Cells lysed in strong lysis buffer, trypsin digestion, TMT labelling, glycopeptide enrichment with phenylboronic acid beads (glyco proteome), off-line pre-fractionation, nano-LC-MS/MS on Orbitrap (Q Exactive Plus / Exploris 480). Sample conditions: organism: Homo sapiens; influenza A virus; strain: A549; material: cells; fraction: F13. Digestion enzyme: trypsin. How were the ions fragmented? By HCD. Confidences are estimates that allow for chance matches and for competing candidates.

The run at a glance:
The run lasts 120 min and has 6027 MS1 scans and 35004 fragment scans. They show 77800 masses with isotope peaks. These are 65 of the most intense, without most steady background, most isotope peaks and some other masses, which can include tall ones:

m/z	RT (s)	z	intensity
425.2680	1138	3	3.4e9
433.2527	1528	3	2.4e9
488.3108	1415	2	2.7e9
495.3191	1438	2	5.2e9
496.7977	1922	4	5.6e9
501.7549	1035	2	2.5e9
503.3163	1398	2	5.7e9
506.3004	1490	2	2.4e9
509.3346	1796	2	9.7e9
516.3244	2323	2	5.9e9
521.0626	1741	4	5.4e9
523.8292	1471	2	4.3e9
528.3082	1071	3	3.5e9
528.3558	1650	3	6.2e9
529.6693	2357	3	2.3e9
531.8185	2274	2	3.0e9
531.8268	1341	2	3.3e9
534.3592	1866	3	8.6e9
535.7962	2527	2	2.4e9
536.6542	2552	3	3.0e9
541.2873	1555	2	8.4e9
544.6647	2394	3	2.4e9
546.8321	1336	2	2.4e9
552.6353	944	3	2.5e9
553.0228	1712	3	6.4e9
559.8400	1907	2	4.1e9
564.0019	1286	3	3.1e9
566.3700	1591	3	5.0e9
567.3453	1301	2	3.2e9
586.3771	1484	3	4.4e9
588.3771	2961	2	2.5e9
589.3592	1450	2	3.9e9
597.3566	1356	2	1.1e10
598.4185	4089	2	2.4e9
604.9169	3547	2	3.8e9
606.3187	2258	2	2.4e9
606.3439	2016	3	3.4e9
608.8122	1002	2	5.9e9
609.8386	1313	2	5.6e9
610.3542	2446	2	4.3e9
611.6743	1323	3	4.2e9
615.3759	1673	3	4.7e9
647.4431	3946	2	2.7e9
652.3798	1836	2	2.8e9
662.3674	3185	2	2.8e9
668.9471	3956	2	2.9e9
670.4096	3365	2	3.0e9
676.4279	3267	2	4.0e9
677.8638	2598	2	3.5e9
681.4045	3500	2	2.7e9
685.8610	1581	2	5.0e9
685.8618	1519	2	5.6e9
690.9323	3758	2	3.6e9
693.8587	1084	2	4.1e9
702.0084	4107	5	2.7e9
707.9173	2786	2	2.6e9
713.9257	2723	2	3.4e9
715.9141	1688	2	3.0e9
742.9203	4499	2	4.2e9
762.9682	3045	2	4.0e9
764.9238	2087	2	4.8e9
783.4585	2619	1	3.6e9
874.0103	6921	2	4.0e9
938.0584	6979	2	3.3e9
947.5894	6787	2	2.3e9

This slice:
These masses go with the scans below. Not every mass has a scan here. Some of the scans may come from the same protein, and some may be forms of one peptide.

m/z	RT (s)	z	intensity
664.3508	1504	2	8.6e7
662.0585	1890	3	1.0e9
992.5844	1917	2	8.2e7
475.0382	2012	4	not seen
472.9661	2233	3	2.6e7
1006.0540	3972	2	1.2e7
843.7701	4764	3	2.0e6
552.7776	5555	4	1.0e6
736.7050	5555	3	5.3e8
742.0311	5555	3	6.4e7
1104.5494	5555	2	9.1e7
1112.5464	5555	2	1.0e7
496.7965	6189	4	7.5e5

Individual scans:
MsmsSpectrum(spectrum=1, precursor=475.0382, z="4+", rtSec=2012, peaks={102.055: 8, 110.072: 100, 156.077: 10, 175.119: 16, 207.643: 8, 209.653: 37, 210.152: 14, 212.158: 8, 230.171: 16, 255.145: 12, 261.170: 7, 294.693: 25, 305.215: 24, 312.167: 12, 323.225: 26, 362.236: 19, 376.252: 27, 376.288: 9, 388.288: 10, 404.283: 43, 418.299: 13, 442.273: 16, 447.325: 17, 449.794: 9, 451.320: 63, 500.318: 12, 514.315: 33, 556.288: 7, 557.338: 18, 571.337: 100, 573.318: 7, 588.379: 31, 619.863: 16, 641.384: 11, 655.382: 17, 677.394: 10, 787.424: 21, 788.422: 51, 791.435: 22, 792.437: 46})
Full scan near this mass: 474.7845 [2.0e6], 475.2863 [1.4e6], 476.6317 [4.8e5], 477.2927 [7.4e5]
Sequence: (tmtpro)-LIRPNENPAHK(tmtpro), probability 0.70; alternatively (tmtpro)-IIRPNENPAHK(tmtpro), probability 0.30
Source protein: Nucleoprotein (NP, A0A516TQ93, Influenza A virus)
Peak annotations (top candidate):
mz,ion
571.337,b7^2
110.072,immonium H
451.320,y1
514.315,b6^2
588.379,y2
294.693,y2^2
305.215,tag ion
655.382,b9^2
619.863,b8^2
418.299,b1
449.794,b5^2
102.055,immonium E

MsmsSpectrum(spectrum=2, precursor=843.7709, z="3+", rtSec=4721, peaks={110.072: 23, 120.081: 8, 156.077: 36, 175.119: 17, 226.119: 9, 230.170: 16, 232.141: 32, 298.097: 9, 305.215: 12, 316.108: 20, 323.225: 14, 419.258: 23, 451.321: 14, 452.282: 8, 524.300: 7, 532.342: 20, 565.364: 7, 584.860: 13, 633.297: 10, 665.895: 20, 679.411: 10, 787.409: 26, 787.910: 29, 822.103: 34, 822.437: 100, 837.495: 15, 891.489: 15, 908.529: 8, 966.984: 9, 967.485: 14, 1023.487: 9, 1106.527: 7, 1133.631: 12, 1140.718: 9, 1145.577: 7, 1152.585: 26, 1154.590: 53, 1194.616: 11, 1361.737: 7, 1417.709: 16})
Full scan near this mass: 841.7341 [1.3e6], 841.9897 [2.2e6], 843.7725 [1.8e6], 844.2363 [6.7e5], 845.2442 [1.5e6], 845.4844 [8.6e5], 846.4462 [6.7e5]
Sequence: (tmtpro)-NLPFDRPTIM(ox)AAFTGNTEGR picked at isotope +1, probability 0.90
Source protein: Nucleoprotein (NP, A0A516TQ93, Influenza A virus)
Peak annotations:
mz,ion
822.437,precursor-64^3 M+1
822.103,precursor-64^3
232.141,y2
419.258,b1
532.342,b2
175.119,y1
1417.709,y14-64
891.489,b5
305.215,tag ion
633.297,y6
1023.487,y10
120.081,immonium F
1106.527,y11-64
524.300,b6^2

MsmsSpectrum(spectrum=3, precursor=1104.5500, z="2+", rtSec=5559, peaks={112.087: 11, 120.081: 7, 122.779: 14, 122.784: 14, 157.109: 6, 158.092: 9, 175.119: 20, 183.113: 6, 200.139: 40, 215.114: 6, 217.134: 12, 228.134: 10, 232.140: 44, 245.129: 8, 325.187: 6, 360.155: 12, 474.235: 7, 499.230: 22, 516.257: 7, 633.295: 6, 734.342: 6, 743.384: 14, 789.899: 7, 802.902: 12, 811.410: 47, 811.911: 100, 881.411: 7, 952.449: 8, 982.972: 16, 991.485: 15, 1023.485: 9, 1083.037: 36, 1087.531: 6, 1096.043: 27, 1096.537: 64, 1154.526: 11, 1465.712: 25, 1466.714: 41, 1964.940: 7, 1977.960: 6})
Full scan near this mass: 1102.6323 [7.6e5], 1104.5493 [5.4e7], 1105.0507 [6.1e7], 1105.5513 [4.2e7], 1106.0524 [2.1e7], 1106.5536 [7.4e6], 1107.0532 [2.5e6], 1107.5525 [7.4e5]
Sequence: NLPFDRPTIMAAFTGNTEGR, probability 0.99
Source protein: Nucleoprotein (NP, A0A516TQ93, Influenza A virus)
Peak annotations:
mz,ion
1096.537,precursor-17^2 M+1
811.410,y15^2
232.140,y2
1466.714,y14 M+1
200.139,a2
1096.043,precursor-17^2
1465.712,y14
175.119,y1
743.384,b6
360.155,int(PFD)
802.902,y15-17^2
217.134,int(PF-28)
1154.526,y11
112.087,immonium R-17
228.134,b2
158.092,y1-17
1023.485,y10
952.449,y9
245.129,int(PF)
516.257,int(PFDR)
120.081,immonium F
881.411,y8
633.295,y6
734.342,y7
215.114,y2-17
325.187,b3
157.109,y1-18

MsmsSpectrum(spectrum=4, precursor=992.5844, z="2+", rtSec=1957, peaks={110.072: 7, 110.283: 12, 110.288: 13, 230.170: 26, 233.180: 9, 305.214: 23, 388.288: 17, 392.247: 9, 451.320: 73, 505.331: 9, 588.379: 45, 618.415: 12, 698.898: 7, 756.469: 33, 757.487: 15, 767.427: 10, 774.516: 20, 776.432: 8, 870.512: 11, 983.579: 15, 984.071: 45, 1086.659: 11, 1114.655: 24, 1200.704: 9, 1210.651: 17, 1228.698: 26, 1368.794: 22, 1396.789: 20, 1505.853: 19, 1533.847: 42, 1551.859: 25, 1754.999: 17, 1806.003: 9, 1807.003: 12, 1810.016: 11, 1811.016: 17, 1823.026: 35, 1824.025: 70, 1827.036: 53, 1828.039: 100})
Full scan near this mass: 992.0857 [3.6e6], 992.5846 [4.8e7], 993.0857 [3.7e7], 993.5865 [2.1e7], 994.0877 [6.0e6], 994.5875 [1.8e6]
Sequence: (tmtpro)-SLIRPNENPAHK(tmtpro), probability 0.70; alternatively (tmtpro)-SIIRPNENPAHK(tmtpro), probability 0.30
Source protein: Nucleoprotein (NP, A0A516TQ93, Influenza A virus)
Peak annotations (top candidate):
mz,ion
451.320,y1
588.379,y2
984.071,precursor-17^2
1533.847,b11
756.469,y4
1228.698,b8
1114.655,b7
305.214,tag ion
1368.794,a10
1396.789,b10
774.516,b4
1505.853,a11
1210.651,y8
983.579,precursor-18^2
757.487,b4-17
618.415,b3
870.512,y5
1086.659,a7
767.427,b11^2
505.331,b2
392.247,b1
1200.704,a8
698.898,b10^2
110.072,immonium H

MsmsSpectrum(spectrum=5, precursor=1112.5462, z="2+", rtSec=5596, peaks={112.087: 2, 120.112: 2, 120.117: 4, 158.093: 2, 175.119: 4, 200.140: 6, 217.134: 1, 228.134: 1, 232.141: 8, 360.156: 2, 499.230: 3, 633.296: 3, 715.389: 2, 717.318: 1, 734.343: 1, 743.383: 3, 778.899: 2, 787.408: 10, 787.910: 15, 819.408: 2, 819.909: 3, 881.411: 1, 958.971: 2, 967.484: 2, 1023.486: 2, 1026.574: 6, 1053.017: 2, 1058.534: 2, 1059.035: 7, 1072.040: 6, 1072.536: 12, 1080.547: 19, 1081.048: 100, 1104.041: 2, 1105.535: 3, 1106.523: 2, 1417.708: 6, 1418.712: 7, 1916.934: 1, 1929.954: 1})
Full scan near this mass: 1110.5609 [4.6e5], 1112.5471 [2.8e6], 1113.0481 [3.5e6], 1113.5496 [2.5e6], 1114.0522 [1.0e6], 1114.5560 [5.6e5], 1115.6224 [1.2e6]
Compared with scan 3, the neutral mass is about 15.99 Da heavier. Recurring here: scan 3's b2, b6, y1, y2, y6, y7, y8 and y10. Shifted by that mass, divided by the ion's charge: that scan's y15^2 to 819.408.
Sequence: NLPFDRPTIM(ox)AAFTGNTEGR, probability 0.90
Source protein: Nucleoprotein (NP, A0A516TQ93, Influenza A virus)
Peak annotations:
mz,ion
1080.547,precursor-64^2
787.910,y15-64^2 M+1
787.408,y15-64^2
232.141,y2
1418.712,y14-64 M+1
200.140,a2
1417.708,y14-64
175.119,y1
819.909,y15^2 M+1
743.383,b6
633.296,y6
1106.523,y11-64
1104.041,precursor-17^2
1023.486,y10
112.087,immonium R-17
819.408,y15^2
158.093,y1-17
715.389,a6
228.134,b2
717.318,y7-17
881.411,y8
734.343,y7

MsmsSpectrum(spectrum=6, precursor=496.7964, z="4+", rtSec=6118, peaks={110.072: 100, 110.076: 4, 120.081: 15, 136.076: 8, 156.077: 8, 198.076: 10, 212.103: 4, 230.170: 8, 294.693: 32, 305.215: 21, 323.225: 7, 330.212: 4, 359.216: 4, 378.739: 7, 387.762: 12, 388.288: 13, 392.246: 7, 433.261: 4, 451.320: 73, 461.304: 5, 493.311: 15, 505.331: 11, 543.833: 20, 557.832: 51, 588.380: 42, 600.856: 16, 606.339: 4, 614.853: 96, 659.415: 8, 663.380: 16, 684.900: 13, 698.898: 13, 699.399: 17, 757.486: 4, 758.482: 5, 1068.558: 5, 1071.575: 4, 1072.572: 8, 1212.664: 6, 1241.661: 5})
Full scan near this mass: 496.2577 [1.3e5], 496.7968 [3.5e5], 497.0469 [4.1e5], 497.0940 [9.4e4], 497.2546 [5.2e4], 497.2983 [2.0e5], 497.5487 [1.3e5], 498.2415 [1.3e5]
Sequence: (tmtpro)-SLIRPNENPAHK(tmtpro), probability 0.70; alternatively (tmtpro)-SIIRPNENPAHK(tmtpro), probability 0.30
Source protein: Nucleoprotein (NP, A0A516TQ93, Influenza A virus)
Peak annotations (top candidate):
mz,ion
110.072,immonium H
614.853,b8^2
451.320,y1
557.832,b7^2
588.380,y2
294.693,y2^2
305.215,tag ion
699.399,b10^2 M+1
663.380,b9^2
493.311,b6^2
698.898,b10^2
387.762,b4^2
505.331,b2
659.415,y3
392.246,b1
378.739,y4^2
212.103,int(PN)
606.339,b8-17^2
330.212,y3^2
757.486,b4-17

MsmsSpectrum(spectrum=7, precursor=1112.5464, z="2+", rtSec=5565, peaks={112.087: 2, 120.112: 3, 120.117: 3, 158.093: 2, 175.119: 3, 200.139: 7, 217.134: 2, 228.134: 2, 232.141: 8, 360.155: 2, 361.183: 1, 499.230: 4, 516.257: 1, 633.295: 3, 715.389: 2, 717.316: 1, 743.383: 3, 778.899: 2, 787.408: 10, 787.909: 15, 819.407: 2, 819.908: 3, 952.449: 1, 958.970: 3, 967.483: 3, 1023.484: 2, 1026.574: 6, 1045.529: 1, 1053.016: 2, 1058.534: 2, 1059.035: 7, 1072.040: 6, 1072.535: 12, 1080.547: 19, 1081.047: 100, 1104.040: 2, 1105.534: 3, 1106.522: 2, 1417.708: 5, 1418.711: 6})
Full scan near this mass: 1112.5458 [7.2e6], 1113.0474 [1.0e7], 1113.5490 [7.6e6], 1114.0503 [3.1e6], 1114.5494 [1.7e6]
The same precursor as scan 5. Shared peaks include that scan's b2, b6, y1, y2, y6, y10 and y15^2.
Sequence: NLPFDRPTIM(ox)AAFTGNTEGR, probability 0.90
Source protein: Nucleoprotein (NP, A0A516TQ93, Influenza A virus)
Peak annotations:
mz,ion
1080.547,precursor-64^2
787.909,y15-64^2 M+1
787.408,y15-64^2
232.141,y2
200.139,a2
1418.711,y14-64 M+1
1417.708,y14-64
819.908,y15^2 M+1
175.119,y1
743.383,b6
633.295,y6
1106.522,y11-64
819.407,y15^2
112.087,immonium R-17
1023.484,y10
1104.040,precursor-17^2
228.134,b2
158.093,y1-17
715.389,a6
717.316,y7-17
952.449,y9
361.183,y3

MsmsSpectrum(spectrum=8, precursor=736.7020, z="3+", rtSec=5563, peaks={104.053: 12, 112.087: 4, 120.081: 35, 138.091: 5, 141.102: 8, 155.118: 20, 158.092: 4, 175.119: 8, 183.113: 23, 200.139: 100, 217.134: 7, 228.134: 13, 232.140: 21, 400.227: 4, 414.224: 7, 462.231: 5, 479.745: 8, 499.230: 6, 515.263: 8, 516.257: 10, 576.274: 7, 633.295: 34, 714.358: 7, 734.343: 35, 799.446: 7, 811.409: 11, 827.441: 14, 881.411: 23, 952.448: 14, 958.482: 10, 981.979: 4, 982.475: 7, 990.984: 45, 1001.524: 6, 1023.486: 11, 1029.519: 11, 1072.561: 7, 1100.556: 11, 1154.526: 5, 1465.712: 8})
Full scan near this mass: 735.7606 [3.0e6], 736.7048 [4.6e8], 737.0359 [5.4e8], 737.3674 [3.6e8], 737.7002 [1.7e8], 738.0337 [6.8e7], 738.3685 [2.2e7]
Same neutral mass as scan 3, at another charge and at about the same time. Shared peaks include that scan's y6, y7, y8, y9, y10, y11, y14 and y15^2.
Sequence: NLPFDRPTIMAAFTGNTEGR, probability 0.99
Source protein: Nucleoprotein (NP, A0A516TQ93, Influenza A virus)
Peak annotations:
mz,ion
200.139,a2
990.984,y18^2
120.081,immonium F
734.343,y7
633.295,y6
881.411,y8
232.140,y2
952.448,y9
228.134,b2
104.053,immonium M
811.409,y15^2
1023.486,y10
516.257,int(PFDR)
175.119,y1
1465.712,y14
982.475,y18-17^2
576.274,y5
714.358,int(PFDRPT)
1154.526,y11
462.231,y4
158.092,y1-17
981.979,y18-18^2
112.087,immonium R-17

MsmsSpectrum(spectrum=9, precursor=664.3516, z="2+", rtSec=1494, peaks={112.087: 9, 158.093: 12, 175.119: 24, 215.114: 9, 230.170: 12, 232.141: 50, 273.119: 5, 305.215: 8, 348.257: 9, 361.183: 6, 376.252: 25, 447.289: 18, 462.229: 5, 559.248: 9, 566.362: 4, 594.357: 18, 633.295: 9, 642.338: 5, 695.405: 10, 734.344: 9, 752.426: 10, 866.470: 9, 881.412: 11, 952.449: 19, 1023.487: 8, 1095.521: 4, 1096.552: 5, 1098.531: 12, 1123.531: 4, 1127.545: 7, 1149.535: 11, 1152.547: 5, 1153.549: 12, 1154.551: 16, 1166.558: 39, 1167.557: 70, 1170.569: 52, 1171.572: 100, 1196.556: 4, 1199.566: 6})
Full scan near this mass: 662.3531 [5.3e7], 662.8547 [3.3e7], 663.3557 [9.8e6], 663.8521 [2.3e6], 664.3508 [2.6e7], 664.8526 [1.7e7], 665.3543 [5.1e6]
Against scan 8, the neutral mass is about 880.40 Da lighter. The peaks in common include that scan's y1, y2, y4, y6, y7, y8 and y9.
Sequence: (tmtpro)-AAFTGNTEGR, probability 0.99
Source protein: Nucleoprotein (NP, A0A516TQ93, Influenza A virus)
Peak annotations:
mz,ion
232.141,y2
376.252,b1
175.119,y1
952.449,y9
594.357,b3
447.289,b2
158.093,y1-17
881.412,y8
695.405,b4
752.426,b5
633.295,y6
348.257,a1
734.344,y7
866.470,b6
215.114,y2-17
559.248,y5-17
112.087,immonium R-17
305.215,tag ion
361.183,y3
462.229,y4
1096.552,b8
273.119,int(TGN)
566.362,a3

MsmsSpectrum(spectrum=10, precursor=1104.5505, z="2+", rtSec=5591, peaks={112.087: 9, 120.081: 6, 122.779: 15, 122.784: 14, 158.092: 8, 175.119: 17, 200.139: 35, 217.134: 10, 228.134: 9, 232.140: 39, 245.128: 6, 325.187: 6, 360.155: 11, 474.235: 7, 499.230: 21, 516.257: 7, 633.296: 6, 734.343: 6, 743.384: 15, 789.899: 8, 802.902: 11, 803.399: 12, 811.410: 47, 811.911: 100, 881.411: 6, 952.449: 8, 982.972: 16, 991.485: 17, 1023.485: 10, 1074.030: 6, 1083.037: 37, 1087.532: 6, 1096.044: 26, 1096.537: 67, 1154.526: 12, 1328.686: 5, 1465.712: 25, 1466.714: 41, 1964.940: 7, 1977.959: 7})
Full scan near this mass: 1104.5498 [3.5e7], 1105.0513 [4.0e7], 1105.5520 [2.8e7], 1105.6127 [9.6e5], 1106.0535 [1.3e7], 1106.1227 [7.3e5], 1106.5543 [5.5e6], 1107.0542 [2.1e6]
Same precursor as scan 3. The peaks in common include scan 3's y6, y7, y8, y9, y10, y11, y14 and y15^2.
Sequence: NLPFDRPTIMAAFTGNTEGR, probability 0.99
Source protein: Nucleoprotein (NP, A0A516TQ93, Influenza A virus)
Peak annotations:
mz,ion
1096.537,precursor-17^2 M+1
811.410,y15^2
1466.714,y14 M+1
232.140,y2
200.139,a2
1096.044,precursor-17^2
1465.712,y14
175.119,y1
743.384,b6
1154.526,y11
803.399,y15-17^2 M+1
360.155,int(PFD)
802.902,y15-17^2
217.134,int(PF-28)
1023.485,y10
228.134,b2
112.087,immonium R-17
158.092,y1-17
952.449,y9
516.257,int(PFDR)
633.296,y6
245.128,int(PF)
734.343,y7
120.081,immonium F
881.411,y8
325.187,b3

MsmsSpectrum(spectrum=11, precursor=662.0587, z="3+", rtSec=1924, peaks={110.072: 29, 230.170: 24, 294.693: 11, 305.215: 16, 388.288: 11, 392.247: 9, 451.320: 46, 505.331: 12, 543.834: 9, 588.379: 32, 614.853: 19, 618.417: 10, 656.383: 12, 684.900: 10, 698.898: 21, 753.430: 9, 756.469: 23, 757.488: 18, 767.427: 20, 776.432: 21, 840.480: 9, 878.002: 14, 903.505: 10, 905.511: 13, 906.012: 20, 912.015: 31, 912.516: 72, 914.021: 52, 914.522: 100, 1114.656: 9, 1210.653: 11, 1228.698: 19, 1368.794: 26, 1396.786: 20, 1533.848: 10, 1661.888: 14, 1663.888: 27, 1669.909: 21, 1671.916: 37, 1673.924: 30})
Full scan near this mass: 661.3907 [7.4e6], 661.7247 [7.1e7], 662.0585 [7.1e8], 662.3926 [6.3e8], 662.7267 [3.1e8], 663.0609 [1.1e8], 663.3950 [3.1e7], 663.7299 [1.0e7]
Sequence: (tmtpro)-SLIRPNENPAHK(tmtpro), probability 0.70; alternatively (tmtpro)-SIIRPNENPAHK(tmtpro), probability 0.30
Source protein: Nucleoprotein (NP, A0A516TQ93, Influenza A virus)
Peak annotations (top candidate):
mz,ion
451.320,y1
588.379,y2
110.072,immonium H
1368.794,a10
756.469,y4
698.898,b10^2
1396.786,b10
767.427,b11^2
1228.698,b8
614.853,b8^2
757.488,b4-17
305.215,tag ion
505.331,b2
656.383,precursor-17^3
1210.653,y8
294.693,y2^2
1533.848,b11
618.417,b3
1114.656,b7
392.247,b1

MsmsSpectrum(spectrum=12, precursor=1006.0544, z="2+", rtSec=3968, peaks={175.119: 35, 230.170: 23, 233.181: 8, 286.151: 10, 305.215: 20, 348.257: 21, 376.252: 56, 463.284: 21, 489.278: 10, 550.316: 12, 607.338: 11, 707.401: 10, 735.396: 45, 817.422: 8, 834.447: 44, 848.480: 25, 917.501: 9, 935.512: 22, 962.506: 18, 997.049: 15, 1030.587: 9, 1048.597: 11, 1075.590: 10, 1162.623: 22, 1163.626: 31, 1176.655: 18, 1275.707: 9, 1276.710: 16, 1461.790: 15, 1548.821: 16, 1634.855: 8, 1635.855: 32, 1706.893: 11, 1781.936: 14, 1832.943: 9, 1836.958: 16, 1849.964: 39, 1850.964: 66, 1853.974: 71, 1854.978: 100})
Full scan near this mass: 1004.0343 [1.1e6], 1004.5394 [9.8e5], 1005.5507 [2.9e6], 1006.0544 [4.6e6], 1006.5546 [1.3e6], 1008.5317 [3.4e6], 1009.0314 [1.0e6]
Sequence: (tmtpro)-ASSGQISIQPTFSVQR picked at isotope +1, probability 0.99
Source protein: Nucleoprotein (NP, A0A516TQ93, Influenza A virus)
Peak annotations:
mz,ion
376.252,b1
735.396,b5
834.447,y7
175.119,y1
1635.855,y15 M+1
1163.626,y10 M+1
848.480,b6
1162.623,y10
935.512,b7
348.257,a1
463.284,b2
305.215,tag ion
1176.655,b9
962.506,y8
1276.710,y11 M+1
550.316,b3
1048.597,b8
607.338,b4
707.401,a5
286.151,y2-17
489.278,y4
1075.590,y9
1275.707,y11
1030.587,b8-18
917.501,b7-18
1634.855,y15
817.422,y7-17

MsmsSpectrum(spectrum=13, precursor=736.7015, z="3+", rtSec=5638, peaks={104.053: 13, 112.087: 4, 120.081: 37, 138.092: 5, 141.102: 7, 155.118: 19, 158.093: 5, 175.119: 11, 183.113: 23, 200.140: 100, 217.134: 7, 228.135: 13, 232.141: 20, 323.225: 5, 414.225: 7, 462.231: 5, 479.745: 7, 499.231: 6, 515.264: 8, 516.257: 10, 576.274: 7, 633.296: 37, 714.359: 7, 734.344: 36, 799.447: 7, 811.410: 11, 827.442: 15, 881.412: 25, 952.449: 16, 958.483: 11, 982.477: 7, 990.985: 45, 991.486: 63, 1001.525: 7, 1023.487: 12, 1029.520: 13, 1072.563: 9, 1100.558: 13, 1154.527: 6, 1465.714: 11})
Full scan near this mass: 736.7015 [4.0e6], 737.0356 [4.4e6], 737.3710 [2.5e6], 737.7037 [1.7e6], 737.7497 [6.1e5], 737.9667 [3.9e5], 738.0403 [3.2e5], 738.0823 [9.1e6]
Same precursor as scan 8. The peaks in common include that scan's y7, y8, y9, y10, y11, y14, y15^2 and y18^2.
Sequence: NLPFDRPTIMAAFTGNTEGR, probability 0.99
Source protein: Nucleoprotein (NP, A0A516TQ93, Influenza A virus)
Peak annotations:
mz,ion
200.140,a2
991.486,y18^2 M+1
990.985,y18^2
120.081,immonium F
633.296,y6
734.344,y7
881.412,y8
232.141,y2
952.449,y9
104.053,immonium M
228.135,b2
1023.487,y10
1465.714,y14
175.119,y1
811.410,y15^2
516.257,int(PFDR)
576.274,y5
982.477,y18-17^2
714.359,int(PFDRPT)
1154.527,y11
158.093,y1-17
462.231,y4
112.087,immonium R-17

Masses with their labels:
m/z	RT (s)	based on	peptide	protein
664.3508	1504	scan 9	(tmtpro)-AAFTGNTEGR	Nucleoprotein (A0A516TQ93)
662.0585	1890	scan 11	(tmtpro)-SLIRPNENPAHK(tmtpro) (I or L uncertain)	Nucleoprotein (A0A516TQ93)
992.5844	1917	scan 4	(tmtpro)-SLIRPNENPAHK(tmtpro) (I or L uncertain)	Nucleoprotein (A0A516TQ93)
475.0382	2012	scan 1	(tmtpro)-LIRPNENPAHK(tmtpro) (I or L uncertain)	Nucleoprotein (A0A516TQ93)
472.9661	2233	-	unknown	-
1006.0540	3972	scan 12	(tmtpro)-ASSGQISIQPTFSVQR picked at isotope +1	Nucleoprotein (A0A516TQ93)
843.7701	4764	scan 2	(tmtpro)-NLPFDRPTIM(ox)AAFTGNTEGR picked at isotope +1	Nucleoprotein (A0A516TQ93)
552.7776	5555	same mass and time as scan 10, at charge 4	NLPFDRPTIMAAFTGNTEGR	Nucleoprotein (A0A516TQ93)
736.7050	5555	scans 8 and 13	NLPFDRPTIMAAFTGNTEGR	Nucleoprotein (A0A516TQ93)
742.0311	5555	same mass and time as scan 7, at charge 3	NLPFDRPTIM(ox)AAFTGNTEGR	Nucleoprotein (A0A516TQ93)
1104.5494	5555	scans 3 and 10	NLPFDRPTIMAAFTGNTEGR	Nucleoprotein (A0A516TQ93)
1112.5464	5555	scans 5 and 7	NLPFDRPTIM(ox)AAFTGNTEGR	Nucleoprotein (A0A516TQ93)
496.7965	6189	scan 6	(tmtpro)-SLIRPNENPAHK(tmtpro) (I or L uncertain)	Nucleoprotein (A0A516TQ93)

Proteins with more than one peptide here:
- Scans 1, 2, 3, 4, 5, 6, 7, 8, 9, 10, 11, 12 and 13: 5 peptides of Nucleoprotein (NP, A0A516TQ93, Influenza A virus). These scans cover residues 314-325 and 401-436 of its 498 residues.